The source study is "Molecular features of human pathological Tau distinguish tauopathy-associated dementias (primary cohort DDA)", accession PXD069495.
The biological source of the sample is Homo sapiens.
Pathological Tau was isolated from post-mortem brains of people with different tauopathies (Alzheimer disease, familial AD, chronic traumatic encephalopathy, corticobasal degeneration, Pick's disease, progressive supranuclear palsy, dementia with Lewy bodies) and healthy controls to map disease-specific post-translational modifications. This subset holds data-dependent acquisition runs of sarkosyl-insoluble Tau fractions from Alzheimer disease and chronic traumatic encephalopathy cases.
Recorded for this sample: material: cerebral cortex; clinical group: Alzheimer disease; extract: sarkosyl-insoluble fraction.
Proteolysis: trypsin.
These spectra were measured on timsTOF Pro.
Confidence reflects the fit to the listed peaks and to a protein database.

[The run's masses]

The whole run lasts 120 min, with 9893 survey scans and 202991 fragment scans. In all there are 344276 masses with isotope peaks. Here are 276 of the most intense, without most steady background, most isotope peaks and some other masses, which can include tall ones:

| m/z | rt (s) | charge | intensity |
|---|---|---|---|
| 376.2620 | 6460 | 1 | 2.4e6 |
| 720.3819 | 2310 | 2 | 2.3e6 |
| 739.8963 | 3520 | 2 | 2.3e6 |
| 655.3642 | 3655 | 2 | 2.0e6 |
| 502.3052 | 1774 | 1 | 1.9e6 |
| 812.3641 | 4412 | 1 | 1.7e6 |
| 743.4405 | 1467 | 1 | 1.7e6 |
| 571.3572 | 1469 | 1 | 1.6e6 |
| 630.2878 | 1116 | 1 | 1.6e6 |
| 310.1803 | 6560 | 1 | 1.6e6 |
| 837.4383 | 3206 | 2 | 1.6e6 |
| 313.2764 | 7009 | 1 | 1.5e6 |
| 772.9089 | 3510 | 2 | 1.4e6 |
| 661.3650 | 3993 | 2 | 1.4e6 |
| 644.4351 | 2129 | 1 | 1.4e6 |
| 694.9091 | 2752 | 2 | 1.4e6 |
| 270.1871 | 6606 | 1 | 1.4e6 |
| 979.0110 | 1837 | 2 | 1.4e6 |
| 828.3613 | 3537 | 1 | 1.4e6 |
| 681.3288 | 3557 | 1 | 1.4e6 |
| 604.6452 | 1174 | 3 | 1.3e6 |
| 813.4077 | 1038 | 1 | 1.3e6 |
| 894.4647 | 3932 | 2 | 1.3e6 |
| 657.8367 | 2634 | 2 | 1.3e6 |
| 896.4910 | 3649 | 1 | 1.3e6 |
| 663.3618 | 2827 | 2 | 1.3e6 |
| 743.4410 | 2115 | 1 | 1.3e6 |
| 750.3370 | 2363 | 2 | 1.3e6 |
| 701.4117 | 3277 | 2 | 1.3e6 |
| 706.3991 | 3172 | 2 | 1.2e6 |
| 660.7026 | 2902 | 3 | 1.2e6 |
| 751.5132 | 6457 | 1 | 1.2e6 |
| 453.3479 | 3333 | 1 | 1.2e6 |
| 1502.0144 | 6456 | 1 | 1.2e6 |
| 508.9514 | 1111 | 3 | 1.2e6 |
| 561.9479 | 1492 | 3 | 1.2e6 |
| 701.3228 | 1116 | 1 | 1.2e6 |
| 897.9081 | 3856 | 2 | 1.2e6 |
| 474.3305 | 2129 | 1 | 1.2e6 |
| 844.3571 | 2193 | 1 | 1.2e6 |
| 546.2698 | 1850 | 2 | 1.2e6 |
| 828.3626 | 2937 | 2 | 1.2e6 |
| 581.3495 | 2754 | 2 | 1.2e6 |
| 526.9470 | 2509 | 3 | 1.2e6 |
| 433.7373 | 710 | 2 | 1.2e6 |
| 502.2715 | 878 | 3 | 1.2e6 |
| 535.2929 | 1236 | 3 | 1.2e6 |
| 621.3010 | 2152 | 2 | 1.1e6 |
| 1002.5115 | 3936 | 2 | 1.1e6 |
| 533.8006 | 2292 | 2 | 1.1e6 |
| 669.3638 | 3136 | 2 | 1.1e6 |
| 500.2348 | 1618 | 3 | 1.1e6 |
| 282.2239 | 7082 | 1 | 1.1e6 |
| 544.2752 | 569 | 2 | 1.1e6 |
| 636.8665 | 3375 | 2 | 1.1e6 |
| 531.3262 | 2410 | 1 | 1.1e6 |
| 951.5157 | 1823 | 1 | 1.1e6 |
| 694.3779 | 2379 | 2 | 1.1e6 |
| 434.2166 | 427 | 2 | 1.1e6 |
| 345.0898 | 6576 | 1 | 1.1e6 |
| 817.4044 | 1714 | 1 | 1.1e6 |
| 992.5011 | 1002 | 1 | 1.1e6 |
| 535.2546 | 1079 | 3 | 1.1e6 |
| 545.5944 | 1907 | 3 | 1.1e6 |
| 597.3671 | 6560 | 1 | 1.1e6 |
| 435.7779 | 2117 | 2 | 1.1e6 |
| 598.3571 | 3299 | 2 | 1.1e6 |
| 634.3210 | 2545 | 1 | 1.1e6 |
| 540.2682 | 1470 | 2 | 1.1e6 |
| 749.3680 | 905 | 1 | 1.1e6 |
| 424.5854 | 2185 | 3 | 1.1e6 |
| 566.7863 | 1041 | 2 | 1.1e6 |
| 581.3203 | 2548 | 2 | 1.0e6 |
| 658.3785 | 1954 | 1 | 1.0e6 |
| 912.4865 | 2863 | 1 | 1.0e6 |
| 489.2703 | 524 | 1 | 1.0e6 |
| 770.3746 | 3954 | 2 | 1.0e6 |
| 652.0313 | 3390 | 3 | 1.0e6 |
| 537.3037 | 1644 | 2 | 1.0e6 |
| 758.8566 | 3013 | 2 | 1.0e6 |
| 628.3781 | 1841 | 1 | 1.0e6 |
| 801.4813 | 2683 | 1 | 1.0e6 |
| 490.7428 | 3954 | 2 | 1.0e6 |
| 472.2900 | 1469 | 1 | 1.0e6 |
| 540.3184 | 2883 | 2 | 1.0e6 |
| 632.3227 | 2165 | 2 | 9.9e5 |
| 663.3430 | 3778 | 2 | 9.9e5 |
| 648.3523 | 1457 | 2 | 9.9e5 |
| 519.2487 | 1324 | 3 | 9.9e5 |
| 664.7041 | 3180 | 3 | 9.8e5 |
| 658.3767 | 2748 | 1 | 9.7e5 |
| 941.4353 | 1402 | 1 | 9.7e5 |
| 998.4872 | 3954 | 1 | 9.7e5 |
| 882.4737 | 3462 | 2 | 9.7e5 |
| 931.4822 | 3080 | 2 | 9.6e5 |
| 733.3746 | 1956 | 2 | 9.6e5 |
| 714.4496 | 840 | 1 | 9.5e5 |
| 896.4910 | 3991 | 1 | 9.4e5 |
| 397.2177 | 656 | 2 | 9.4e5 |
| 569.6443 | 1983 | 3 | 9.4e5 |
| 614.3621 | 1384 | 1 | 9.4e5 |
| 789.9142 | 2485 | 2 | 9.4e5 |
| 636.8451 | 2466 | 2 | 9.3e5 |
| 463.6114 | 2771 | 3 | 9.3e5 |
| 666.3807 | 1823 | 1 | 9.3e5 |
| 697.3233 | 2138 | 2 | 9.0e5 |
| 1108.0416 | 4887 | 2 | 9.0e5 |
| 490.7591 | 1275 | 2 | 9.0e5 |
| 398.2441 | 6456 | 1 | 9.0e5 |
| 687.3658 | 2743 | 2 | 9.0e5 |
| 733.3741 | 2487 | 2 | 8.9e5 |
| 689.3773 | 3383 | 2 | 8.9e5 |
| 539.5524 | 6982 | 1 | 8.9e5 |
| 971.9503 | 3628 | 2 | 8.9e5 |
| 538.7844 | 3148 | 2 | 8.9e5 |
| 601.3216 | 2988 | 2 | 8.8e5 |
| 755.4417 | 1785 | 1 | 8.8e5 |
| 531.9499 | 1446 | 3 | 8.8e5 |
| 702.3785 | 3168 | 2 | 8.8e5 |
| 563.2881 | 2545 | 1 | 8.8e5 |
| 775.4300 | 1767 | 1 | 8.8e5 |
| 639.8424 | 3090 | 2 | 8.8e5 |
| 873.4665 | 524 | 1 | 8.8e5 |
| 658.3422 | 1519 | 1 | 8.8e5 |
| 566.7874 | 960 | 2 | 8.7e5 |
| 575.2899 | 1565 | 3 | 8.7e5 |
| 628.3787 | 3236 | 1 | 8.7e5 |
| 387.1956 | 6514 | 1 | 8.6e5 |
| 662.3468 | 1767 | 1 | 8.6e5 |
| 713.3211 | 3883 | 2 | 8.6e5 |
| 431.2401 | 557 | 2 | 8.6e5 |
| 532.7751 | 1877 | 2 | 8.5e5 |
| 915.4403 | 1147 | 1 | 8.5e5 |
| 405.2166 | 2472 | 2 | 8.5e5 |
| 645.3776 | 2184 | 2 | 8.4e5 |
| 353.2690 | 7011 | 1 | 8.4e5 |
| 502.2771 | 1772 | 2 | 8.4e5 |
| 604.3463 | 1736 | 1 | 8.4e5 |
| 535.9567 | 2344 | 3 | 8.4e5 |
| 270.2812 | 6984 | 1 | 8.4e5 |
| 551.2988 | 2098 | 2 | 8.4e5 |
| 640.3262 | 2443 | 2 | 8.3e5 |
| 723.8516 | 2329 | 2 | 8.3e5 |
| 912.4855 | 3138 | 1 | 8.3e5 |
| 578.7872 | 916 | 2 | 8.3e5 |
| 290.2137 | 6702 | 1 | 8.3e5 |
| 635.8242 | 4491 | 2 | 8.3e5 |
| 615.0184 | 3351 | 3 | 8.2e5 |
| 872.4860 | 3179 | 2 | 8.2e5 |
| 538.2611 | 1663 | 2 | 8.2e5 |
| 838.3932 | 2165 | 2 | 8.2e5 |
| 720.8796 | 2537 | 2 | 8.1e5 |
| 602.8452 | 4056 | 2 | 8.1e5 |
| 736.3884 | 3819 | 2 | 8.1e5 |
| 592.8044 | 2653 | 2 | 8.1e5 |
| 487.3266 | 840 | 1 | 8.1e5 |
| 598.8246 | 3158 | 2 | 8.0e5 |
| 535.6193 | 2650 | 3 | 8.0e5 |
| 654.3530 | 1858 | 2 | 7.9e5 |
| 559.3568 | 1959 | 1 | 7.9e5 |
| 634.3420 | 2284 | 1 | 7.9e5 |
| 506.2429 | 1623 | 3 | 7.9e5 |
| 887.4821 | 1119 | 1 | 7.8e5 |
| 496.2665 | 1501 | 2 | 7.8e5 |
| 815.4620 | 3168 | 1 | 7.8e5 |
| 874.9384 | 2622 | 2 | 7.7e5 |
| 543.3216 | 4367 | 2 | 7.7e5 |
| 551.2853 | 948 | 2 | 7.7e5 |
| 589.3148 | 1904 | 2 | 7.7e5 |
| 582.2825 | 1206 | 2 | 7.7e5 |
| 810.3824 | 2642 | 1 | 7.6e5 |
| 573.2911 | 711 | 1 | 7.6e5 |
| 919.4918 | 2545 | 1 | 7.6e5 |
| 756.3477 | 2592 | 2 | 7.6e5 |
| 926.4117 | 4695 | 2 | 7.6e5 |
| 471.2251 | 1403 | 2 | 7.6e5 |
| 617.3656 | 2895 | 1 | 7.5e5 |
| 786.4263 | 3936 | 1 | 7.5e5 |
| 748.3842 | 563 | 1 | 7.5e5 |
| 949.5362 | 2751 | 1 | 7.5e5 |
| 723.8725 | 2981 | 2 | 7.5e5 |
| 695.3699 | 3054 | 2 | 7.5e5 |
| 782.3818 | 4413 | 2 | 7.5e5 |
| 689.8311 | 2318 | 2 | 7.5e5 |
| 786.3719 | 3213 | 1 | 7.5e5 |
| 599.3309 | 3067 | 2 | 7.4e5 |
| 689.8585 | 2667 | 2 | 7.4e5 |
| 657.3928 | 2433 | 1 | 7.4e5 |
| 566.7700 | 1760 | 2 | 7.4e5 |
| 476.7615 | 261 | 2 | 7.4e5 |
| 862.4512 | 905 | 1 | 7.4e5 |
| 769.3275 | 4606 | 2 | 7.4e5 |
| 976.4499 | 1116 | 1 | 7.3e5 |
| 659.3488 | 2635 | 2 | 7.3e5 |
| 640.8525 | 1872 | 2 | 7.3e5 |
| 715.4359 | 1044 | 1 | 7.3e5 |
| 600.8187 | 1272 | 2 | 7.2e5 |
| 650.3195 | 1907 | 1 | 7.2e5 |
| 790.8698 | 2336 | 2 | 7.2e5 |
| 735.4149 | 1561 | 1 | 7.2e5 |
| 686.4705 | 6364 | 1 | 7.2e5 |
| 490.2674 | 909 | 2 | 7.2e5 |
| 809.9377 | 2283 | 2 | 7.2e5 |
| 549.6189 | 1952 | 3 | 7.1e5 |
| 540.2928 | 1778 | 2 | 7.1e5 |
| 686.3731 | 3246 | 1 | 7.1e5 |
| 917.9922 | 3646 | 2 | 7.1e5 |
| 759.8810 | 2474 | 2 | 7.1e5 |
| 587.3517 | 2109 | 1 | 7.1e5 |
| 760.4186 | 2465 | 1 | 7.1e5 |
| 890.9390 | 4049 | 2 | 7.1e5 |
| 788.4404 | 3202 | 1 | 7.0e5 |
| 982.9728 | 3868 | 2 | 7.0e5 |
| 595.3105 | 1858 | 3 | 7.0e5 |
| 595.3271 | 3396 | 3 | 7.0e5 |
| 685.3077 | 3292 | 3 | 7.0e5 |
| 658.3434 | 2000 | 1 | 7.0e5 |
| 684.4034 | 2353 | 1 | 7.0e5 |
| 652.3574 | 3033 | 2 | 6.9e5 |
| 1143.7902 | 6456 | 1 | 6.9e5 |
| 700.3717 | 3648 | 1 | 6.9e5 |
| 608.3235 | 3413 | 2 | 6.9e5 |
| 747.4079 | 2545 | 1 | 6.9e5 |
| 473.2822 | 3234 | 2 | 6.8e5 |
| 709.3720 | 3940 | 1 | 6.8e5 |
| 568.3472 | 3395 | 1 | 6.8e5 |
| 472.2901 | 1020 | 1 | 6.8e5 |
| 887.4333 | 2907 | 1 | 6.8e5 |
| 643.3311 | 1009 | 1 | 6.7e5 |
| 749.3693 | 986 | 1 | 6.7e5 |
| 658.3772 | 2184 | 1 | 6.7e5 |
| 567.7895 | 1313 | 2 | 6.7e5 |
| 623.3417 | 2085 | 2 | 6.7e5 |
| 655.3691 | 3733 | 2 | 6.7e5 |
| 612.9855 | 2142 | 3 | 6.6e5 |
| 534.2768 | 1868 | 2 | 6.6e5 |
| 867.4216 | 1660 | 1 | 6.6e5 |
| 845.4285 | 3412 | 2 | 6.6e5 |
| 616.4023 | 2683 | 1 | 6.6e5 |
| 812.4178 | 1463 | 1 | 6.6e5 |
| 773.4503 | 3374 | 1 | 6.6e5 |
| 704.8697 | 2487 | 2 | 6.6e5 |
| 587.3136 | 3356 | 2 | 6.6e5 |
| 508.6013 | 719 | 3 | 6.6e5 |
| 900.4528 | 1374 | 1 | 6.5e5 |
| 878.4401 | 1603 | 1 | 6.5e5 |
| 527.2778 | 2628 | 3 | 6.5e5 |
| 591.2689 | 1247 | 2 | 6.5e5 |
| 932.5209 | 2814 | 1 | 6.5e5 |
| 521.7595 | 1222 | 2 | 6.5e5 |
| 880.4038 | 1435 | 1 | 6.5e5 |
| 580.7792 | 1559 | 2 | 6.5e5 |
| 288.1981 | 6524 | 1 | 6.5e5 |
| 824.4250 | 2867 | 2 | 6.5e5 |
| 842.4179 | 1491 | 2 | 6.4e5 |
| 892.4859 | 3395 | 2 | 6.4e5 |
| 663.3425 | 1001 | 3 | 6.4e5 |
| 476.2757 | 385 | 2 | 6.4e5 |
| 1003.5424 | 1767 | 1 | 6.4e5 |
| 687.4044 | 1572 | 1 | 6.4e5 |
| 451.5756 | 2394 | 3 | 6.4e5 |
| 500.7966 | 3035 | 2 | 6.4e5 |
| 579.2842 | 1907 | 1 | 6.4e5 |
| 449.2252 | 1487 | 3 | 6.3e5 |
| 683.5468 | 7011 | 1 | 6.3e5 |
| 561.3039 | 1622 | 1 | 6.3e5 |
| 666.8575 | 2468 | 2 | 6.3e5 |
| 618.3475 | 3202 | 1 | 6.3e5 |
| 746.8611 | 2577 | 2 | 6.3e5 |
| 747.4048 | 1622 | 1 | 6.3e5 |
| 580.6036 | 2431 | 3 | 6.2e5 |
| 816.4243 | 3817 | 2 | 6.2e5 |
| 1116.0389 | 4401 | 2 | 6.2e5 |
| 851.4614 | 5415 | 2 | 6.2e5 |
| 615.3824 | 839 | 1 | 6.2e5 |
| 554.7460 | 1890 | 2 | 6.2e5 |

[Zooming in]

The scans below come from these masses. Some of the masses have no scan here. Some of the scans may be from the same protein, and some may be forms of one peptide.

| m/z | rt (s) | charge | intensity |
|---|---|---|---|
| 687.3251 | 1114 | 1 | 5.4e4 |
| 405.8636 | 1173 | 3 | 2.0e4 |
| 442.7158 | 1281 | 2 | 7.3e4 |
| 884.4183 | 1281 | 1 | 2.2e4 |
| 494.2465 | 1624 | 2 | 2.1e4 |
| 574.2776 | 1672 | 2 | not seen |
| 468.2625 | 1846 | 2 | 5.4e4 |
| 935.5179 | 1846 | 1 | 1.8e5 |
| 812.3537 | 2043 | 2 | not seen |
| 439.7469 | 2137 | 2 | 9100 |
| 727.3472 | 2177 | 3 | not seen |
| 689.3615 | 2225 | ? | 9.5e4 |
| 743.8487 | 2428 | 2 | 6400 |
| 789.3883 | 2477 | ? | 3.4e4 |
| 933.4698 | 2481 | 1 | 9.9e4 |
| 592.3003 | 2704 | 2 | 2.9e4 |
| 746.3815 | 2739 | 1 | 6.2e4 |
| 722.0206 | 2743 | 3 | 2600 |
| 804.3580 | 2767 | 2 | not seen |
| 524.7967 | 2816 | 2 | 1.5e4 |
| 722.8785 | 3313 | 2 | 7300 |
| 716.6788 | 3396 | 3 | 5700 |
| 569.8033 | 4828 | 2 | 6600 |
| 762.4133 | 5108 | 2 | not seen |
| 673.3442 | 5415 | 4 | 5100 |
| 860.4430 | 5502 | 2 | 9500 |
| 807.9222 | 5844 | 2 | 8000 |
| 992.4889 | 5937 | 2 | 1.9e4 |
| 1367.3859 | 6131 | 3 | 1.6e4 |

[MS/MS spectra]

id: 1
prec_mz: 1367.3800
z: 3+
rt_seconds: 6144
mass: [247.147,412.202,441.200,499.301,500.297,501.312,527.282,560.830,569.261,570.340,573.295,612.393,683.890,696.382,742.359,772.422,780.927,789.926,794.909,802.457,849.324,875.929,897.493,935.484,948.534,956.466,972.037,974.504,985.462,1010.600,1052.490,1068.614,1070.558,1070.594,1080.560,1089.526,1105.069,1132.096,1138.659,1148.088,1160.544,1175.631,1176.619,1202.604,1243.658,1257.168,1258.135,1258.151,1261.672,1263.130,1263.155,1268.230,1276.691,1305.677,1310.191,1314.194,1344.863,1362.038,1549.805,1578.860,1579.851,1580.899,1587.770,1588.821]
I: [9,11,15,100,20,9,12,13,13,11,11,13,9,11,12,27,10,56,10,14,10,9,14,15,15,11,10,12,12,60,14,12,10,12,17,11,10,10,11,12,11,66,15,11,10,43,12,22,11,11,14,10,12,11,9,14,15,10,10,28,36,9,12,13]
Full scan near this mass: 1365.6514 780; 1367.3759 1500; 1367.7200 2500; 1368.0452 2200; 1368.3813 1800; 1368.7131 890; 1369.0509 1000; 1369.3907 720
Best candidate: AWQTATTTLN[+0.9840]ASNLIYPIFVTDVPDDIQPITSLPGVAR (high)
Fragment assignments: 441.200 -> PDDI internal | 499.301 -> y5 | 560.830 -> y11-H2O^2 | 569.261 -> PDDIQ internal | 612.393 -> y6 | 683.890 -> y13^2 | 742.359 -> b7-H2O | 780.927 -> y15-H2O^2 | 789.926 -> y15^2 | 956.466 -> b9-H2O | 974.504 -> b9 | 1010.600 -> y10 | 1070.558 -> y20^2 | 1089.526 -> b10 | 1138.659 -> y11 | 1160.544 -> b11 | 1175.631 -> y22^2 | 1257.168 -> y23^2 | 1578.860 -> y15 | 1579.851 -> y15 13C | 1587.770 -> b15

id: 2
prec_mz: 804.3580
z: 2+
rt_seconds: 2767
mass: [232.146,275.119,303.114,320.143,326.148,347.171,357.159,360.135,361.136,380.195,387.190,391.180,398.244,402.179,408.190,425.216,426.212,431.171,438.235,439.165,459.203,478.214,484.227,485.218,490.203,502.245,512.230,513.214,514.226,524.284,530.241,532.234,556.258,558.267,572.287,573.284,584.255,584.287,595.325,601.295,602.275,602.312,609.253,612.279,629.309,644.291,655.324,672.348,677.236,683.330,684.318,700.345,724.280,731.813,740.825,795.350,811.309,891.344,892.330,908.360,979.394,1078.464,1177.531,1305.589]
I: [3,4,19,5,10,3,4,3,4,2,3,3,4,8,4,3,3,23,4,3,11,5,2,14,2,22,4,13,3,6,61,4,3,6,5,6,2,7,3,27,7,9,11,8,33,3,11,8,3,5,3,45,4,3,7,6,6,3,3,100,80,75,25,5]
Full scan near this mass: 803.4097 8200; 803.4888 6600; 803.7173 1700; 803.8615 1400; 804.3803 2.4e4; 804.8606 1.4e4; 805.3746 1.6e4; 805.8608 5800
Best candidate: AGC[+71.0371]QVVAPSDMMDGR (very high)
Fragment assignments: 275.119 -> a3 | 303.114 -> b3 | 347.171 -> y3 | 360.135 -> GC[+71.0371]Q internal | 398.244 -> QVVA internal | 402.179 -> C[+71.0371]QV internal | 431.171 -> b4 | 459.203 -> GC[+71.0371]QV internal | 478.214 -> y4 | 490.203 -> y9^2 | 502.245 -> a5 | 512.230 -> b5-H2O | 513.214 -> b5-NH3 | 530.241 -> b5 | 609.253 -> y5 | 612.279 -> b6-NH3 | 629.309 -> b6 | 644.291 -> y12-H2O^2 | 672.348 -> a7 | 683.330 -> b7-NH3 | 700.345 -> b7 | 724.280 -> y6 | 731.813 -> y13-NH3^2 | 795.350 -> parent-H2O^2 | 811.309 -> y7 | 891.344 -> y8-NH3 | 908.360 -> y8 | 979.394 -> y9 | 1078.464 -> y10 | 1177.531 -> y11 | 1305.589 -> y12

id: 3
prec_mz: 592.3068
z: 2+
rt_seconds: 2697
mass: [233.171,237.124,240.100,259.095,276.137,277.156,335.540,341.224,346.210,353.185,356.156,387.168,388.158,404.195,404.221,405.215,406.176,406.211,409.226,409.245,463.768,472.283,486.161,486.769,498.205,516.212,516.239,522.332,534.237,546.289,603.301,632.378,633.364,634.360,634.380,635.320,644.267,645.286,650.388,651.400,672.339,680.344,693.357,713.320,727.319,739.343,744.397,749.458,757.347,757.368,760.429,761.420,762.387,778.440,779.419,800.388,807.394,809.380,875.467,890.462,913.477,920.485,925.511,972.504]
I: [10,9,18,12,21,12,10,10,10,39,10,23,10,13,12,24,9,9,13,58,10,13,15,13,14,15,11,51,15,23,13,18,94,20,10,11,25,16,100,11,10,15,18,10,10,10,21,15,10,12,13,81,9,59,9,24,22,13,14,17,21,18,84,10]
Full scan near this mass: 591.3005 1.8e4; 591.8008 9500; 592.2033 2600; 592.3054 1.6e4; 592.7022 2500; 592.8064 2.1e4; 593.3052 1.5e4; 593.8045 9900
Best candidate: EEFQQLYVK (very high)
Fragment assignments: 259.095 -> b2 | 276.137 -> FQ internal | 277.156 -> LY internal | 388.158 -> b3-H2O | 404.195 -> FQQ internal | 405.215 -> QLY internal | 409.245 -> y3 | 516.212 -> b4-H2O | 522.332 -> y4 | 633.364 -> y5-NH3 | 644.267 -> b5-H2O | 650.388 -> y5 | 757.347 -> b6-H2O | 761.420 -> y6-NH3 | 778.440 -> y6 | 925.511 -> y7

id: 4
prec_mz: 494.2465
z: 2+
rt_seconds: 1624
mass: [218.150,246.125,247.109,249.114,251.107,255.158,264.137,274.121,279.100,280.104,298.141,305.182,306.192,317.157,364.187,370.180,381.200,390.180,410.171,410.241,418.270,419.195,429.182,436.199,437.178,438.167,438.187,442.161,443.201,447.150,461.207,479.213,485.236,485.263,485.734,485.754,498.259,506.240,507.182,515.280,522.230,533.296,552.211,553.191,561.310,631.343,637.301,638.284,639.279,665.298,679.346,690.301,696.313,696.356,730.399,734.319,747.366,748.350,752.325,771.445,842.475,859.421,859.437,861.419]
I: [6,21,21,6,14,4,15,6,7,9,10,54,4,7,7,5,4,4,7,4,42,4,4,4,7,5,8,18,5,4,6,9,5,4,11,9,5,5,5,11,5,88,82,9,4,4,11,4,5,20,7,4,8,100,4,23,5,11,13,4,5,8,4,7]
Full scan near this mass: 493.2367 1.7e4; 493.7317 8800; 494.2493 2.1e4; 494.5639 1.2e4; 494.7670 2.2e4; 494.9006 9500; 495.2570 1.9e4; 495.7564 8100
Best candidate: QYYDISAK (very high)
Fragment assignments: 218.150 -> y2 | 264.137 -> a2 | 274.121 -> b2-H2O | 279.100 -> YD internal | 305.182 -> y3 | 418.270 -> y4 | 437.178 -> b3-H2O | 438.167 -> b3-NH3 | 442.161 -> YYD internal | 479.213 -> YDIS internal | 485.236 -> parent-H2O^2 | 485.734 -> parent-NH3^2 | 515.280 -> y5-H2O | 533.296 -> y5 | 552.211 -> b4-H2O | 553.191 -> b4-NH3 | 665.298 -> b5-H2O | 696.356 -> y6 | 752.325 -> b6-H2O | 859.421 -> y7

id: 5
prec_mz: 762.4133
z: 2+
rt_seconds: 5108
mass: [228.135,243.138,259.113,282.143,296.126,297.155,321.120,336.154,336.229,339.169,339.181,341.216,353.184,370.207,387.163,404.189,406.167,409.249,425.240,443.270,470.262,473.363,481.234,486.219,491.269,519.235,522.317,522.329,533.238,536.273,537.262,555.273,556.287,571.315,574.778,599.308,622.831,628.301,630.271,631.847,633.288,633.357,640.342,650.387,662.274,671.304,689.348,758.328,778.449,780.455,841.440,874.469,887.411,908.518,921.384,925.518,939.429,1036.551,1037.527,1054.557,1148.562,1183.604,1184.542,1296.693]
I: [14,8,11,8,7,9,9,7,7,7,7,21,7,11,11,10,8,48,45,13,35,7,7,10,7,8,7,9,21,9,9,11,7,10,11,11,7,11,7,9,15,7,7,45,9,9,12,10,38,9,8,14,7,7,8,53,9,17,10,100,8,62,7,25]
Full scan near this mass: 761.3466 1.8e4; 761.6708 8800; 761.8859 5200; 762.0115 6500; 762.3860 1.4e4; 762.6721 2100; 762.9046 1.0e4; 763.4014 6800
Relative to scan 3, this peptide measures about 340.21 Da heavier. Recurring here: that scan's y3, y4, y5, y6 and y7. Shifted by that mass: scan 3's b2 to 599.308 (b5 here).
Best candidate: LNLEEFQQLYVK (very high)
Fragment assignments: 228.135 -> b2 | 341.216 -> b3 | 370.207 -> QQL internal | 409.249 -> y3 | 470.262 -> b4 | 486.219 -> NLEE internal | 522.329 -> y4 | 533.238 -> EFQQ internal | 571.315 -> a5 | 599.308 -> b5 | 633.357 -> y5-NH3 | 640.342 -> y10-NH3^2 | 650.387 -> y5 | 778.449 -> y6 | 925.518 -> y7 | 1036.551 -> y8-H2O | 1037.527 -> y8-NH3 | 1054.557 -> y8 | 1183.604 -> y9 | 1296.693 -> y10

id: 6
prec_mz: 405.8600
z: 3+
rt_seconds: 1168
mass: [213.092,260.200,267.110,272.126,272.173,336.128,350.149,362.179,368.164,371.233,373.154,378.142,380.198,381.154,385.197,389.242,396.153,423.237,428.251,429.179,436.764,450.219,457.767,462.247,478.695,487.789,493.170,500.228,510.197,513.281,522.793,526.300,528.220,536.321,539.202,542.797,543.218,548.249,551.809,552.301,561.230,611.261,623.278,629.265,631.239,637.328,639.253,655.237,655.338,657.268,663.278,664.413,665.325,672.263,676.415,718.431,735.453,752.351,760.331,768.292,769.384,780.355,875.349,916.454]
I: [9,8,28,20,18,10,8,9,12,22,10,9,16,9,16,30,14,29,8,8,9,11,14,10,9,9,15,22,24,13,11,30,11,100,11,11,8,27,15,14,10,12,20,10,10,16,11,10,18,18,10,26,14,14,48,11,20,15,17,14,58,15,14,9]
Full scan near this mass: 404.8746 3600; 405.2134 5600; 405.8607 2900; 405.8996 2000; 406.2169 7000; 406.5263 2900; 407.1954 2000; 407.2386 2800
Best candidate: ST[-18.0106]EFNEHELK (low) / S[-18.0106]TEFNEHELK (very low) / STE[-18.0106]FNEHELK (very low)
Localization is not certain.
Fragment assignments, assuming the first: 260.200 -> y2 | 272.126 -> a3 | 371.233 -> y3-H2O | 378.142 -> EHE-H2O internal | 381.154 -> NEH internal | 385.197 -> y6^2 | 389.242 -> y3 | 396.153 -> EHE internal | 429.179 -> b4-H2O | 450.219 -> y7-NH3^2 | 478.695 -> b8^2 | 510.197 -> NEHE internal | 526.300 -> y4 | 528.220 -> FNEH internal | 543.218 -> b5-H2O | 561.230 -> b5 | 637.328 -> y5-H2O | 655.338 -> y5 | 672.263 -> b6-H2O | 752.351 -> y6-NH3 | 769.384 -> y6 | 916.454 -> y7

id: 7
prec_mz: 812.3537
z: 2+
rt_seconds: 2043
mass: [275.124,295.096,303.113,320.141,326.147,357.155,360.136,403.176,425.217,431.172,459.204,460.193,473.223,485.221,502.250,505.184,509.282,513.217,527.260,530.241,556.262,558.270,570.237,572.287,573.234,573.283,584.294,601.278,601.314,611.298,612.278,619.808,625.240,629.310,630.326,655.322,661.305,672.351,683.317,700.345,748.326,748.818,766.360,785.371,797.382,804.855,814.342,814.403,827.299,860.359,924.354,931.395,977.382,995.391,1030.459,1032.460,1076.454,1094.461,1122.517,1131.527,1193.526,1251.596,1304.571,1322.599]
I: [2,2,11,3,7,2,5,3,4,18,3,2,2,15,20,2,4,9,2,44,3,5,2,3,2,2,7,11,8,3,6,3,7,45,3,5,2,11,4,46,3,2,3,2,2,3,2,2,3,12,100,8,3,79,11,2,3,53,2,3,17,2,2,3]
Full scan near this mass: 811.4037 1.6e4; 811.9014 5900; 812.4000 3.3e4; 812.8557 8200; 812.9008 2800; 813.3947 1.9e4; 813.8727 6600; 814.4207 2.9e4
Compared with scan 2, the neutral mass is about 15.99 Da heavier. The peaks in common include scan 2's b3, b4, b5, b6 and b7. Moved by the same mass: scan 2's y5 to 625.240, y7 to 827.299, y8 to 924.354, y9 to 995.391, y10 to 1094.461.
Best candidate: AGC[+71.0371]QVVAPSDM[+15.9949]MDGR (low) / AGC[+71.0371]QVVAPSDMM[+15.9949]DGR (low)
Localization is not certain.
Fragment assignments, assuming the first: 303.113 -> b3 | 360.136 -> GC[+71.0371]Q internal | 403.176 -> a4 | 431.172 -> b4 | 459.204 -> GC[+71.0371]QV internal | 460.193 -> y4-H2O | 513.217 -> b5-NH3 | 530.241 -> b5 | 601.314 -> a6 | 611.298 -> b6-H2O | 612.278 -> b6-NH3 | 625.240 -> y5 | 629.310 -> b6 | 661.305 -> y12^2 | 672.351 -> a7 | 683.317 -> b7-NH3 | 700.345 -> b7 | 748.326 -> y13^2 | 797.382 -> b8 | 827.299 -> y7 | 860.359 -> y8-CH4SO | 924.354 -> y8 | 931.395 -> y9-CH4SO | 977.382 -> y9-H2O | 995.391 -> y9 | 1030.459 -> y10-CH4SO | 1076.454 -> y10-H2O | 1094.461 -> y10 | 1193.526 -> y11 | 1304.571 -> y12-NH3

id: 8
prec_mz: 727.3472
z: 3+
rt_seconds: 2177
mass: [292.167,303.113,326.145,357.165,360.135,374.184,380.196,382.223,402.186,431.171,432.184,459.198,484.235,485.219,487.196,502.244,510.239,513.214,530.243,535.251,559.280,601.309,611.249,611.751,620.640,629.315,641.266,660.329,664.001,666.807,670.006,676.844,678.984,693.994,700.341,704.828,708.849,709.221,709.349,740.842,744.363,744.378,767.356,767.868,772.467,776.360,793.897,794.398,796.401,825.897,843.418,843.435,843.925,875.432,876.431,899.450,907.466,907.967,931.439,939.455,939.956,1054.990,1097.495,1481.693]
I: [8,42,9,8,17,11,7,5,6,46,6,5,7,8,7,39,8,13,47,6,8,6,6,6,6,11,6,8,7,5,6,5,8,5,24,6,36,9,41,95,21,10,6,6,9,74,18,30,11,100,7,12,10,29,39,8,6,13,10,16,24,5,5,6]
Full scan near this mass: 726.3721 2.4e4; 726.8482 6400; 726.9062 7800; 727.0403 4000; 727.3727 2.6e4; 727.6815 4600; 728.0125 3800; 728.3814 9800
Against scan 2, the neutral mass is about 572.32 Da heavier. The peaks in common include scan 2's b3, b4, b5, b6 and b7. Shifted by that mass, divided by the ion's charge: scan 2's y9^2 to 776.360 (y14^2 here).
Best candidate: AGC[+71.0371]QVVAPSDM[+15.9949]M[+15.9949]DGRVEAIK (high)
Fragment assignments: 303.113 -> b3 | 360.135 -> GC[+71.0371]Q internal | 431.171 -> b4 | 459.198 -> GC[+71.0371]QV internal | 502.244 -> a5 | 513.214 -> b5-NH3 | 530.243 -> b5 | 601.309 -> a6 | 629.315 -> b6 | 700.341 -> b7 | 709.221 -> PSDM[+15.9949]M[+15.9949]D internal | 740.842 -> y13^2 | 744.363 -> y14-CH4SO^2 | 767.356 -> y14-H2O^2 | 772.467 -> y7 | 776.360 -> y14^2 | 793.897 -> y15-CH4SO^2 | 794.398 -> y15-CH4SO^2 13C | 825.897 -> y15^2 | 843.435 -> y16-CH4SO^2 | 875.432 -> y16^2 | 939.455 -> y17^2 | 939.956 -> y17^2 13C | 1054.990 -> y19^2

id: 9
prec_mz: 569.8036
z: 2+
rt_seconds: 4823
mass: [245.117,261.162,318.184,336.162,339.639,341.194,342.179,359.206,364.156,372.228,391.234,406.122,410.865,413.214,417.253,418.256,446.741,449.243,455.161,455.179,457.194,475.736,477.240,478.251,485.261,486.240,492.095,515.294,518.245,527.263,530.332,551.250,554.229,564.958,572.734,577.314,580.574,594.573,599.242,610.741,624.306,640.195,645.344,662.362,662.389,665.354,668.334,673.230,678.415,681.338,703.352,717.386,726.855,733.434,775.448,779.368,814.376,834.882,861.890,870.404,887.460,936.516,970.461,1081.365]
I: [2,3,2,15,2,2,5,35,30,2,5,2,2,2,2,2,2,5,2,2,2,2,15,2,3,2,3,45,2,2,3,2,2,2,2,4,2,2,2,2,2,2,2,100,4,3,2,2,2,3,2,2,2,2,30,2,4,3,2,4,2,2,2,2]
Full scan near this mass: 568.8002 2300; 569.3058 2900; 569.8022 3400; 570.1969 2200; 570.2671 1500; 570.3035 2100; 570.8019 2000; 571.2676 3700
Best candidate: C[+47.9847]VLIFGVPSR (low)
Fragment assignments: 261.162 -> IF internal | 318.184 -> IFG internal | 336.162 -> a3 | 341.194 -> y3-H2O | 342.179 -> y3-NH3 | 359.206 -> y3 | 364.156 -> b3 | 417.253 -> IFGV internal | 449.243 -> a4 | 477.240 -> b4 | 515.294 -> y5 | 624.306 -> b5 | 645.344 -> y6-NH3 | 662.362 -> y6 | 681.338 -> b6 | 775.448 -> y7

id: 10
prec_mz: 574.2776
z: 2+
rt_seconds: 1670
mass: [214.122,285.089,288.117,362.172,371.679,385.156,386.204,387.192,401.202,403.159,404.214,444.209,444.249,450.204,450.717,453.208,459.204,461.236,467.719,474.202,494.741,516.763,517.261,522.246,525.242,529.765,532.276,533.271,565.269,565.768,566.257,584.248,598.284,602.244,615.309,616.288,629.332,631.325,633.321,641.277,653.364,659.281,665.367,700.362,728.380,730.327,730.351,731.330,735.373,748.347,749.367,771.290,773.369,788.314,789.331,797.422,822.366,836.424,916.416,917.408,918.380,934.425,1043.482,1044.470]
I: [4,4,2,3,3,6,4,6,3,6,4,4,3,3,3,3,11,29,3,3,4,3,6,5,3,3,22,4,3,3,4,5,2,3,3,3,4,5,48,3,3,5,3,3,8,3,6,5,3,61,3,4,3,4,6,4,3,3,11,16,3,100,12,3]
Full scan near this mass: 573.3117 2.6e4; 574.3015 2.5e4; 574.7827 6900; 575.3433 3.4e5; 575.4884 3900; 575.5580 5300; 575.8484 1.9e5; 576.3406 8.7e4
Best candidate: NVWDTAGQEK (very high)
Fragment assignments: 214.122 -> b2 | 288.117 -> DTA internal | 386.204 -> y3-H2O | 387.192 -> y3-NH3 | 403.159 -> WDT internal | 404.214 -> y3 | 444.209 -> y4-NH3 | 459.204 -> y8-NH3^2 | 461.236 -> y4 | 467.719 -> y8^2 | 474.202 -> WDTA internal | 532.276 -> y5 | 565.269 -> parent-H2O^2 | 565.768 -> parent-NH3^2 | 615.309 -> y6-H2O | 616.288 -> y6-NH3 | 633.321 -> y6 | 730.327 -> y7-H2O | 731.330 -> y7-NH3 | 748.347 -> y7 | 916.416 -> y8-H2O | 917.408 -> y8-NH3 | 934.425 -> y8

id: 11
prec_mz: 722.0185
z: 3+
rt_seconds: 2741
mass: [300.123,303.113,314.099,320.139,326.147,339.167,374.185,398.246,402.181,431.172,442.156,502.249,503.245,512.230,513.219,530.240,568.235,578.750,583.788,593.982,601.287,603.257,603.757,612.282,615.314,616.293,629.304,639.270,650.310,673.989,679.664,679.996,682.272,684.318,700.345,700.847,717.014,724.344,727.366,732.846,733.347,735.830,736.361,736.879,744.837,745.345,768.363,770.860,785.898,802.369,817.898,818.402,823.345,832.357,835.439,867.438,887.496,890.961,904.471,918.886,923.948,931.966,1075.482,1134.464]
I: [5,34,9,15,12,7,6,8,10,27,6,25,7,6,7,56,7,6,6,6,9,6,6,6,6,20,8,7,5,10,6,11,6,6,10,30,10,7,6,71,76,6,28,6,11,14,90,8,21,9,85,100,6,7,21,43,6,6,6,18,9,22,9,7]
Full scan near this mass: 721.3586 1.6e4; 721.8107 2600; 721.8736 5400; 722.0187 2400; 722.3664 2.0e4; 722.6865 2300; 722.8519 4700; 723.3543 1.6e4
Compared with scan 8, this peptide measures about 15.99 Da lighter. Shared peaks include that scan's b3, b4, b5, b6 and b7. Moved by the same mass, divided by the ion's charge: that scan's y13^2 to 732.846, y14^2 to 768.363, y15^2 to 817.898, y16^2 to 867.438.
Best candidate: AGC[+71.0371]QVVAPSDMM[+15.9949]DGRVEAIK (low) / AGC[+71.0371]QVVAPSDM[+15.9949]MDGRVEAIK (low)
Localization is not certain.
Fragment assignments, assuming the first: 303.113 -> b3 | 402.181 -> C[+71.0371]QV internal | 431.172 -> b4 | 502.249 -> a5 | 512.230 -> b5-H2O | 513.219 -> b5-NH3 | 530.240 -> b5 | 612.282 -> b6-NH3 | 629.304 -> b6 | 684.318 -> y12^2 | 700.345 -> b7 | 700.847 -> y13-CH4SO^2 | 732.846 -> y13^2 | 733.347 -> y13^2 13C | 736.361 -> y14-CH4SO^2 | 768.363 -> y14^2 | 785.898 -> y15-CH4SO^2 | 817.898 -> y15^2 | 818.402 -> y15^2 13C | 835.439 -> y16-CH4SO^2 | 867.438 -> y16^2 | 887.496 -> y8

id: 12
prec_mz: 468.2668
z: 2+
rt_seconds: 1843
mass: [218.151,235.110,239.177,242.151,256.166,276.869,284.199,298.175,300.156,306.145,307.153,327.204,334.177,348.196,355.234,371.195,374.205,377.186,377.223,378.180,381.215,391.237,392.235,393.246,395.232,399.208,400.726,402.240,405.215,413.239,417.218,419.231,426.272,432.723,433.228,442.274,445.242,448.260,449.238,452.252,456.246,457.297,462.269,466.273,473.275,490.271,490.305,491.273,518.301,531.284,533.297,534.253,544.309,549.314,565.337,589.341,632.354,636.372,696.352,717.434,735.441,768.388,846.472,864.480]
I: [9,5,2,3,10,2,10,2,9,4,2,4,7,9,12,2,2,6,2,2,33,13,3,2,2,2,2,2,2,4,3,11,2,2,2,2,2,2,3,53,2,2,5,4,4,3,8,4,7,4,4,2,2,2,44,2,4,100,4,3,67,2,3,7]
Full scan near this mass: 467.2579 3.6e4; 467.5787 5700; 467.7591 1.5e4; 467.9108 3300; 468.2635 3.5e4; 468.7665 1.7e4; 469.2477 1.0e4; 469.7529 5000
Best candidate: AEVALAYAK (very high)
Fragment assignments: 218.151 -> y2 | 235.110 -> AY internal | 256.166 -> ALA internal | 284.199 -> VAL internal | 300.156 -> b3 | 306.145 -> AYA internal | 348.196 -> LAY internal | 355.234 -> VALA internal | 371.195 -> b4 | 381.215 -> y3 | 413.239 -> EVAL internal | 419.231 -> ALAY internal | 452.252 -> y4 | 466.273 -> b5-H2O | 565.337 -> y5 | 636.372 -> y6 | 735.441 -> y7 | 846.472 -> y8-H2O | 864.480 -> y8

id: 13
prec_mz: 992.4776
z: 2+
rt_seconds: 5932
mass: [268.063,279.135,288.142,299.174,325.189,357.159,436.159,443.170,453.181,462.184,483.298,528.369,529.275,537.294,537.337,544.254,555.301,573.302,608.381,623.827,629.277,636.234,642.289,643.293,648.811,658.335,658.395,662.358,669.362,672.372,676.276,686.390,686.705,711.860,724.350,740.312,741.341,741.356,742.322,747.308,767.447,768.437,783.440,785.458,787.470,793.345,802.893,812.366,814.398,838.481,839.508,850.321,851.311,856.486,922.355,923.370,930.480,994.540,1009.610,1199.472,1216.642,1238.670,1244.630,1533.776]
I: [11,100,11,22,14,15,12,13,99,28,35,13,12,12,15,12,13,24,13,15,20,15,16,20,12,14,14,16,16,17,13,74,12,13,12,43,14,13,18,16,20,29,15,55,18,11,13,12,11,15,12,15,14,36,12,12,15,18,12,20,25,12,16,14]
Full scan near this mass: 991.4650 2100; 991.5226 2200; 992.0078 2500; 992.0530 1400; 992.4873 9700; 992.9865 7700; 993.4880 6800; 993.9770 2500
Best candidate: TFPNLLVAC[+71.0371]DVC[+71.0371]LC[+71.0371]PY (high)
Fragment assignments: 279.135 -> y2 | 325.189 -> PNL internal | 453.181 -> y3 | 462.184 -> C[+71.0371]LC[+71.0371] internal | 537.337 -> PNLLV internal | 555.301 -> b5-H2O | 573.302 -> b5 | 608.381 -> PNLLVA internal | 658.395 -> a6 | 669.362 -> b6-NH3 | 686.390 -> b6 | 740.312 -> y5 | 767.447 -> b7-H2O | 768.437 -> b7-NH3 | 785.458 -> b7 | 838.481 -> b8-H2O | 856.486 -> b8 | 1199.472 -> y9 | 1216.642 -> a11 | 1244.630 -> b11

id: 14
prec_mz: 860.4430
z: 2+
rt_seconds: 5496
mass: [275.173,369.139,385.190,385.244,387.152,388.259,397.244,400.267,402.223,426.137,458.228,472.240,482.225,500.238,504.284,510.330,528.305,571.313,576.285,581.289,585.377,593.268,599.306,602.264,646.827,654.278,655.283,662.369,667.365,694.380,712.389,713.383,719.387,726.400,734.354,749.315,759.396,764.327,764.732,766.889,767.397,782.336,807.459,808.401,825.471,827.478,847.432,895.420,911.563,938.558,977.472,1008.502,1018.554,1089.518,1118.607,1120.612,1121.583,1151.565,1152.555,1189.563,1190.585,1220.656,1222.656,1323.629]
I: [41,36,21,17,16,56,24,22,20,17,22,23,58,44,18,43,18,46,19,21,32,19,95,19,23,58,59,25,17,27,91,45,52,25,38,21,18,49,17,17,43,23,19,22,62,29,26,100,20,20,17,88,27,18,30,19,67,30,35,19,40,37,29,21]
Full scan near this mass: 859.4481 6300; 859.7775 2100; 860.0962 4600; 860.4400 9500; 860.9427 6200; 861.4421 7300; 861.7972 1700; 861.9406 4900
Best candidate: SDPSIVLLLQC[+47.9847]DIQK (high)
Fragment assignments: 275.173 -> y2 | 369.139 -> b4-H2O | 387.152 -> b4 | 388.259 -> y3 | 397.244 -> PSIV internal | 472.240 -> a5 | 482.225 -> b5-H2O | 500.238 -> b5 | 510.330 -> PSIVL internal | 571.313 -> a6 | 581.289 -> b6-H2O | 599.306 -> b6 | 654.278 -> y5 | 694.380 -> b7-H2O | 712.389 -> b7 | 764.327 -> y6-H2O | 782.336 -> y6 | 807.459 -> b8-H2O | 825.471 -> b8 | 895.420 -> y7 | 938.558 -> b9 | 1008.502 -> y8 | 1121.583 -> y9 | 1220.656 -> y10

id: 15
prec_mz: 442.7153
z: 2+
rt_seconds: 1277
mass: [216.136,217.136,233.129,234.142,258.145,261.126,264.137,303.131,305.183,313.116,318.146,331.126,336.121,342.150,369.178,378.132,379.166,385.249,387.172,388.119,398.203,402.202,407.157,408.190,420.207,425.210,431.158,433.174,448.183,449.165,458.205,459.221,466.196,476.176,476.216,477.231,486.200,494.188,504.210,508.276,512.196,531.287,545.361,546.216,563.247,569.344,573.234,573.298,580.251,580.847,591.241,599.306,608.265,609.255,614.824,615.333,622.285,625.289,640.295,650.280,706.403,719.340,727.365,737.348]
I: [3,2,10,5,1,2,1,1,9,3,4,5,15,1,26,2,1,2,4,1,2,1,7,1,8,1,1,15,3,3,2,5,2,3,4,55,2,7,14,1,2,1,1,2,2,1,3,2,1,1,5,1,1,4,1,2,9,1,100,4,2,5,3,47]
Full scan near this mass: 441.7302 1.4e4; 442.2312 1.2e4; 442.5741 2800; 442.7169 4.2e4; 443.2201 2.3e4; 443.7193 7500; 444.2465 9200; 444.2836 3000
Best candidate: FPYGDASK (very high)
Fragment assignments: 216.136 -> y2-H2O | 217.136 -> a2 | 233.129 -> PY-CO internal | 234.142 -> y2 | 261.126 -> PY internal | 305.183 -> y3 | 318.146 -> PYG internal | 331.126 -> GDAS internal | 336.121 -> YGD internal | 369.178 -> y7^2 | 402.202 -> y4-H2O | 407.157 -> YGDA internal | 408.190 -> b3 | 420.207 -> y4 | 433.174 -> PYGD internal | 459.221 -> y5-H2O | 477.231 -> y5 | 504.210 -> PYGDA internal | 580.251 -> b5 | 591.241 -> PYGDAS internal | 622.285 -> y6-H2O | 640.295 -> y6 | 719.340 -> y7-H2O | 737.348 -> y7

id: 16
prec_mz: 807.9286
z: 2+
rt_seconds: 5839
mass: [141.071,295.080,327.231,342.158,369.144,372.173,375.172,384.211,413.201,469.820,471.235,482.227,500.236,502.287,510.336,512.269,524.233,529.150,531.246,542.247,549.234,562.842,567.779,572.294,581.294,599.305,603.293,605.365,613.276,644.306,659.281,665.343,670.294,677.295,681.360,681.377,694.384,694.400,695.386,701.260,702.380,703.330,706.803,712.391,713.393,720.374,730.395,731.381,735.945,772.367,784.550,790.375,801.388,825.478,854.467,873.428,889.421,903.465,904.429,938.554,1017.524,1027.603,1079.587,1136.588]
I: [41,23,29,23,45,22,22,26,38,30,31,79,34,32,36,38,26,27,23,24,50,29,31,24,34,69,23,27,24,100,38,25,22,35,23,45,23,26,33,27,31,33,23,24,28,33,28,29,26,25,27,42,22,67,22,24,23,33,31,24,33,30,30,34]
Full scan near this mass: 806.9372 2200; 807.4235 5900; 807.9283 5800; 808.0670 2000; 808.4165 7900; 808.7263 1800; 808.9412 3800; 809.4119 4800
Relative to scan 14, the neutral mass is about 105.03 Da lighter. Recurring here: scan 14's b5, b6, b7, b8 and b9. Shifted by that mass: scan 14's y6 to 677.295 (y5 here), y7 to 790.375 (y6 here), y8 to 903.465 (y7 here).
Best candidate: SDPSIVLLLQC[+71.0371]DIQ (high)
Fragment assignments: 369.144 -> b4-H2O | 413.201 -> DPSI internal | 482.227 -> b5-H2O | 500.236 -> b5 | 549.234 -> y4 | 581.294 -> b6-H2O | 599.305 -> b6 | 659.281 -> y5-H2O | 677.295 -> y5 | 694.384 -> b7-H2O | 712.391 -> b7 | 772.367 -> y6-H2O | 790.375 -> y6 | 825.478 -> b8 | 903.465 -> y7 | 938.554 -> b9

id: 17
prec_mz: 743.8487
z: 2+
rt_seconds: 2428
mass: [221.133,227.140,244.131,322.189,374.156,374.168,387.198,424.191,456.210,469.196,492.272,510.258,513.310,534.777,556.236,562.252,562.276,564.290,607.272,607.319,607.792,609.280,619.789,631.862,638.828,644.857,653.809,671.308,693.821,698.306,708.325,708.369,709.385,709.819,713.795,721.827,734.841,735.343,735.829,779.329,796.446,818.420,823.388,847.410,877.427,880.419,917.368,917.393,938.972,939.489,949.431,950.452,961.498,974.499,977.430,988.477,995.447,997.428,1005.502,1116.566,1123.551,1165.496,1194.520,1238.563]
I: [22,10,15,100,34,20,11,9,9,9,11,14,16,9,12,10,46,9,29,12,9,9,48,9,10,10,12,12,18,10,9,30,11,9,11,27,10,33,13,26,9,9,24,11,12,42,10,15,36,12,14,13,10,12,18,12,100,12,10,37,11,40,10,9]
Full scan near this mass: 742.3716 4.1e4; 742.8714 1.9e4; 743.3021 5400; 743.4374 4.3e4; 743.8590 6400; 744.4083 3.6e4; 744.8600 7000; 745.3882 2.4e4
Best candidate: TFDKN[+0.9840]GDGTIDFR (very high)
Fragment assignments: 244.131 -> DK internal | 322.189 -> y2 | 469.196 -> b9^2 | 562.276 -> y10^2 | 607.272 -> b5 | 619.789 -> y11^2 | 708.369 -> y6 | 734.841 -> parent-H2O^2 | 735.343 -> parent-NH3^2 | 779.329 -> b7 | 823.388 -> y7 | 880.419 -> y8 | 977.430 -> y9-H2O | 995.447 -> y9 | 1123.551 -> y10 | 1165.496 -> b11 | 1238.563 -> y11

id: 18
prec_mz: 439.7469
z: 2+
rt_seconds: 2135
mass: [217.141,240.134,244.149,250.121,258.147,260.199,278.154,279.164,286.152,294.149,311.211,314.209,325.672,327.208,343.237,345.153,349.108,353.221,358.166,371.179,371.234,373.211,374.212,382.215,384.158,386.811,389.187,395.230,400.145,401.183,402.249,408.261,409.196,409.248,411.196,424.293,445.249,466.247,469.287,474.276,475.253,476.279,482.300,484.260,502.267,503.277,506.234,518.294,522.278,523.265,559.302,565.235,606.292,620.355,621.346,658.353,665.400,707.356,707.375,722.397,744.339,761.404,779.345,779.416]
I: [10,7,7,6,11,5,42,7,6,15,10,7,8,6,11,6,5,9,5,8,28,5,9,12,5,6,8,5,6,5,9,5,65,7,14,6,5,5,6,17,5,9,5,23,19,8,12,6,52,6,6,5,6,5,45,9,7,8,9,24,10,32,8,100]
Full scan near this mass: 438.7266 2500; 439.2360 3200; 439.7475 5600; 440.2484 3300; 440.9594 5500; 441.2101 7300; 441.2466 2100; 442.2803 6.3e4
Best candidate: VGTVIMMK (very high)
Fragment assignments: 240.134 -> b3-H2O | 258.147 -> b3 | 278.154 -> y2 | 314.209 -> TVI internal | 409.196 -> y3 | 445.249 -> TVIM internal | 522.278 -> y4 | 621.346 -> y5 | 722.397 -> y6 | 761.404 -> y7-H2O | 779.416 -> y7

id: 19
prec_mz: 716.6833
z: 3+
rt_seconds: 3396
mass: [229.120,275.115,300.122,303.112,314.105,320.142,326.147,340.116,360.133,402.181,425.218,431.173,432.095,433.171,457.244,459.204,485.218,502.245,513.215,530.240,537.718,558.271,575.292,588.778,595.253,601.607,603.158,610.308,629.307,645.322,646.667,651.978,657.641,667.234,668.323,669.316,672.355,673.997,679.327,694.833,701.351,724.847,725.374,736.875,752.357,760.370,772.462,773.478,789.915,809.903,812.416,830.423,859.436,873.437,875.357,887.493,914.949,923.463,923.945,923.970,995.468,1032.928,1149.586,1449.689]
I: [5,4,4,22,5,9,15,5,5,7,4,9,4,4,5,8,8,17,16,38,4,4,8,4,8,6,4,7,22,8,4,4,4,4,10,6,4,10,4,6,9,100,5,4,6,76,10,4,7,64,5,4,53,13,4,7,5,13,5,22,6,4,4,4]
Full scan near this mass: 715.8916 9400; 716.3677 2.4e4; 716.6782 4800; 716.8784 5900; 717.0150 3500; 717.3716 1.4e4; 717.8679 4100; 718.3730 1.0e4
Compared with scan 8, this peptide measures about 31.99 Da lighter. The peaks in common include that scan's b3, b4, b5, b6 and y7. Shifted by that mass, divided by the ion's charge: that scan's y13^2 to 724.847, y14^2 to 760.370, y15^2 to 809.903, y16^2 to 859.436, y17^2 to 923.463.
Best candidate: AGC[+71.0371]QVVAPSDMMDGRVEAIK (high)
Fragment assignments: 229.120 -> VE internal | 275.115 -> a3 | 303.112 -> b3 | 360.133 -> GC[+71.0371]Q internal | 402.181 -> C[+71.0371]QV internal | 431.173 -> b4 | 459.204 -> GC[+71.0371]QV internal | 502.245 -> a5 | 513.215 -> b5-NH3 | 530.240 -> b5 | 575.292 -> y10^2 | 629.307 -> b6 | 673.997 -> y18^3 | 724.847 -> y13^2 | 760.370 -> y14^2 | 772.462 -> y7 | 809.903 -> y15^2 | 859.436 -> y16^2 | 887.493 -> y8 | 914.949 -> y17-NH3^2 | 923.463 -> y17^2 | 923.970 -> y17^2 13C | 1149.586 -> y10

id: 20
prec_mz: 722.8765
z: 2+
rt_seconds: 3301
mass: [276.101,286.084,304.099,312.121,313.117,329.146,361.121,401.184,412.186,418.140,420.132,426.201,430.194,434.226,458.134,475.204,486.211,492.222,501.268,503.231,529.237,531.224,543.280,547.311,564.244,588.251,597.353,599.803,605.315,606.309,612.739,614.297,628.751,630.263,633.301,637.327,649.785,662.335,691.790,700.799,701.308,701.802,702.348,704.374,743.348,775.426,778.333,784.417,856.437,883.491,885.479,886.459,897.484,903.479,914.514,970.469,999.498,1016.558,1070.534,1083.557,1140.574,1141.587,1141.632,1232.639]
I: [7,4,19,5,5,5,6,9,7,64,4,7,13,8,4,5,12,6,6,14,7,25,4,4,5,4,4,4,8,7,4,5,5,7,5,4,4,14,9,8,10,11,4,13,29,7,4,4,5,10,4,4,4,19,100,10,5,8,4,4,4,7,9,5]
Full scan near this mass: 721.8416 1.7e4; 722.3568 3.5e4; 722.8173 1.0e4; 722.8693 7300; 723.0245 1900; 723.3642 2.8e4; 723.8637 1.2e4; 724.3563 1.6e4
Best candidate: C[+71.0371]ENIPIVLC[+71.0371]GNK (very high)
Fragment assignments: 276.101 -> a2 | 286.084 -> b2-H2O | 304.099 -> b2 | 418.140 -> b3 | 475.204 -> y4-NH3 | 492.222 -> y4 | 503.231 -> a4 | 531.224 -> b4 | 605.315 -> y5 | 704.374 -> y6 | 897.484 -> y8-NH3 | 914.514 -> y8 | 1141.632 -> y10

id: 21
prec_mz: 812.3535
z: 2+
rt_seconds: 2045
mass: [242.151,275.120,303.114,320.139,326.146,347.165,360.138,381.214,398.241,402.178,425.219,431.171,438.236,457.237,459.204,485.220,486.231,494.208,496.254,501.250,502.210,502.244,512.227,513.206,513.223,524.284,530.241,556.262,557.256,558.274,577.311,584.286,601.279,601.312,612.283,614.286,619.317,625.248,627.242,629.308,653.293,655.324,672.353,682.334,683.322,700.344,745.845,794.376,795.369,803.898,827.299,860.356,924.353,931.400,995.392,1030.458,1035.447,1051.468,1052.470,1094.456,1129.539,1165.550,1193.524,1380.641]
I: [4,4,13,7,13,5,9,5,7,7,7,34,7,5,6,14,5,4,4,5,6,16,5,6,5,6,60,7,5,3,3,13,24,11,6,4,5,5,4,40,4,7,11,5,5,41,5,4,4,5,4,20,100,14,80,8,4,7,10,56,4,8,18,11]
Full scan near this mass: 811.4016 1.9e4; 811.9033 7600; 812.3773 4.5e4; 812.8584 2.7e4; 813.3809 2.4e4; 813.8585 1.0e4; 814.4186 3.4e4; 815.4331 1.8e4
Relative to scan 2, this peptide measures about 15.99 Da heavier. The peaks in common include scan 2's b3, b4, b5, b6, b7 and y3. Moved by the same mass: scan 2's y4 to 494.208, y5 to 625.248, y7 to 827.299, y8 to 924.353, y9 to 995.392.
Best candidate: AGC[+71.0371]QVVAPSDMM[+15.9949]DGR (moderate) / AGC[+71.0371]QVVAPSDM[+15.9949]MDGR (very low)
Localization is not certain.
Fragment assignments, assuming the first: 275.120 -> a3 | 303.114 -> b3 | 347.165 -> y3 | 398.241 -> QVVA internal | 402.178 -> C[+71.0371]QV internal | 431.171 -> b4 | 459.204 -> GC[+71.0371]QV internal | 494.208 -> y4 | 501.250 -> C[+71.0371]QVV internal | 502.244 -> a5 | 512.227 -> b5-H2O | 513.206 -> b5-NH3 | 530.241 -> b5 | 601.312 -> a6 | 612.283 -> b6-NH3 | 625.248 -> y5 | 629.308 -> b6 | 672.353 -> a7 | 682.334 -> b7-H2O | 683.322 -> b7-NH3 | 700.344 -> b7 | 827.299 -> y7 | 860.356 -> y8-CH4SO | 924.353 -> y8 | 931.400 -> y9-CH4SO | 995.392 -> y9 | 1030.458 -> y10-CH4SO | 1094.456 -> y10 | 1193.524 -> y11

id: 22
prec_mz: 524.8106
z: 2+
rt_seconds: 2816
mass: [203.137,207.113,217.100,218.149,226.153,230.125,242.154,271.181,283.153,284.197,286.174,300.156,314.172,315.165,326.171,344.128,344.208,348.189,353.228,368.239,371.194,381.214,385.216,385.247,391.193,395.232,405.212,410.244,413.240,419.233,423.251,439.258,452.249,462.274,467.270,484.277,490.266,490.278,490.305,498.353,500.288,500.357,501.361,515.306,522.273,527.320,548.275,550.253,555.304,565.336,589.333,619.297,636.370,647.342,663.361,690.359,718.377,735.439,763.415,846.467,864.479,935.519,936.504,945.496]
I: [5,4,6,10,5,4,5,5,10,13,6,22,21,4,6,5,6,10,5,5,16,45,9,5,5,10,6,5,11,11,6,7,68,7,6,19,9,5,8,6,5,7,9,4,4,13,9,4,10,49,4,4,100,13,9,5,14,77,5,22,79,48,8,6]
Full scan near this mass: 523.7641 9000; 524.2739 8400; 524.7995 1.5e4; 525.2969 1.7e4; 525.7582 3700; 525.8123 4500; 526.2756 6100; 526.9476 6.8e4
Against scan 12, the neutral mass is about 113.09 Da heavier. Recurring here: scan 12's y2, y3, y4, y5, y6, y7 and y8. Moved by the same mass: that scan's b3 to 413.240 (b4 here), b4 to 484.277 (b5 here).
Best candidate: LAEVALAYAK (very high)
Fragment assignments: 218.149 -> y2 | 284.197 -> VAL internal | 286.174 -> a3 | 300.156 -> AEV internal | 314.172 -> b3 | 348.189 -> LAY internal | 371.194 -> AEVA internal | 381.214 -> y3 | 385.247 -> a4 | 395.232 -> b4-H2O | 413.240 -> b4 | 452.249 -> y4 | 484.277 -> b5 | 565.336 -> y5 | 636.370 -> y6 | 735.439 -> y7 | 846.467 -> y8-H2O | 864.479 -> y8 | 935.519 -> y9

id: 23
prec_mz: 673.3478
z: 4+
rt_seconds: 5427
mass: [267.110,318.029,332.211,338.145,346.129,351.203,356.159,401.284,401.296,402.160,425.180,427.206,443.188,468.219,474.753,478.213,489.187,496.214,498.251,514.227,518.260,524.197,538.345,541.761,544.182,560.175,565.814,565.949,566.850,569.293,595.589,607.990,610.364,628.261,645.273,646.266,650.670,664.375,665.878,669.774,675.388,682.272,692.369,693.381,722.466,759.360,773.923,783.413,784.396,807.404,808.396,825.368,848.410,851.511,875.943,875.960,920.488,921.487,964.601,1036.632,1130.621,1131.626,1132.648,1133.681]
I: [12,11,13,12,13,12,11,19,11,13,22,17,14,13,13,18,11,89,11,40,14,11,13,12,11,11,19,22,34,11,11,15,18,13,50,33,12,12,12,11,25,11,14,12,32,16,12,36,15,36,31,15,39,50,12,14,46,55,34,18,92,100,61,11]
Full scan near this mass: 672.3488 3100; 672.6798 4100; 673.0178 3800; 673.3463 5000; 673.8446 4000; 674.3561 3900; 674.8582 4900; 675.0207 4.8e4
Best candidate: VPKDERGSAADSEESPAIEAIHLLR (high)
Fragment assignments: 401.284 -> y3 | 538.345 -> y4 | 566.850 -> y10^2 | 569.293 -> b5 | 607.990 -> y17^3 | 610.364 -> y11^2 | 665.878 -> y12-H2O^2 | 722.466 -> y6 | 773.923 -> y14-H2O^2 | 851.511 -> y7 | 875.960 -> y16^2 | 964.601 -> y8

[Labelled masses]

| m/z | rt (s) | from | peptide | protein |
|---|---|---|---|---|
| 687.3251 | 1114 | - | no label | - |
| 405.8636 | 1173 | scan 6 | ST[-18.0106]EFNEHELK (site uncertain) | VSNL1 |
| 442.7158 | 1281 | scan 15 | FPYGDASK | VSNL1 (or a close relative) |
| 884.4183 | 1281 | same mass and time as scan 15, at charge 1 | FPYGDASK | VSNL1 (or a close relative) |
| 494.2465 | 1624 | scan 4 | QYYDISAK | RAN |
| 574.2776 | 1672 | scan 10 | NVWDTAGQEK | RAN |
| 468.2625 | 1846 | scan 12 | AEVALAYAK | ALAD |
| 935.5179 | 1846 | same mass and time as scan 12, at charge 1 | AEVALAYAK | ALAD |
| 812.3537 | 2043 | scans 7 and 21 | AGC[+71.0371]QVVAPSDMM[+15.9949]DGR (site uncertain) | ALAD |
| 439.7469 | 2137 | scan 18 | VGTVIMMK | VSNL1 |
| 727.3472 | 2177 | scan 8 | AGC[+71.0371]QVVAPSDM[+15.9949]M[+15.9949]DGRVEAIK | ALAD |
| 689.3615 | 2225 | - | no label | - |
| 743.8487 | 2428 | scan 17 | TFDKN[+0.9840]GDGTIDFR | VSNL1 (or a close relative) |
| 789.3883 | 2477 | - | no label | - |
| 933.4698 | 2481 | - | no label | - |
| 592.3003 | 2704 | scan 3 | EEFQQLYVK | VSNL1 |
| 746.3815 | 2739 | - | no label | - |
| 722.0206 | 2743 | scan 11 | AGC[+71.0371]QVVAPSDMM[+15.9949]DGRVEAIK (site uncertain) | ALAD |
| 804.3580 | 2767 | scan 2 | AGC[+71.0371]QVVAPSDMMDGR | ALAD |
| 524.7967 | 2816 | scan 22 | LAEVALAYAK | ALAD |
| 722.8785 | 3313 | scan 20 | C[+71.0371]ENIPIVLC[+71.0371]GNK | RAN |
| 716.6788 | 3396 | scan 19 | AGC[+71.0371]QVVAPSDMMDGRVEAIK | ALAD |
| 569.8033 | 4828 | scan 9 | C[+47.9847]VLIFGVPSR (uncertain) | ALAD, if the peptide is right |
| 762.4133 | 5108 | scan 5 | LNLEEFQQLYVK | VSNL1 |
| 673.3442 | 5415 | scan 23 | VPKDERGSAADSEESPAIEAIHLLR | ALAD |
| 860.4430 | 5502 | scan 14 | SDPSIVLLLQC[+47.9847]DIQK | VSNL1 |
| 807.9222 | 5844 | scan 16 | SDPSIVLLLQC[+71.0371]DIQ | VSNL1 |
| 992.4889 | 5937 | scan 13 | TFPNLLVAC[+71.0371]DVC[+71.0371]LC[+71.0371]PY | ALAD |
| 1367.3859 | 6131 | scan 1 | AWQTATTTLN[+0.9840]ASNLIYPIFVTDVPDDIQPITSLPGVAR | ALAD |

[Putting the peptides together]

- Scans 1, 2, 7, 8, 11, 12, 13, 19, 21, 22 and 23: 7 peptides of Delta-aminolevulinic acid dehydratase (ALAD, P13716). These scans cover residues 18-55, 85-109, 111-126 and 150-179 of its 330 residues. Scan 9 may belong here too.
- Scans 3, 5, 6, 14, 15, 16, 17 and 18: 8 peptides of Visinin-like protein 1 (VSNL1, P62760). These scans cover residues 19-28, 43-54, 56-63, 71-83, 132-139 and 177-191 of its 191 residues. 2 of the peptides could also come from a close relative.
- Scans 4, 10 and 20: 3 peptides of GTP-binding nuclear protein Ran (RAN, P62826). These scans cover residues 62-71, 112-123 and 145-152 of its 216 residues.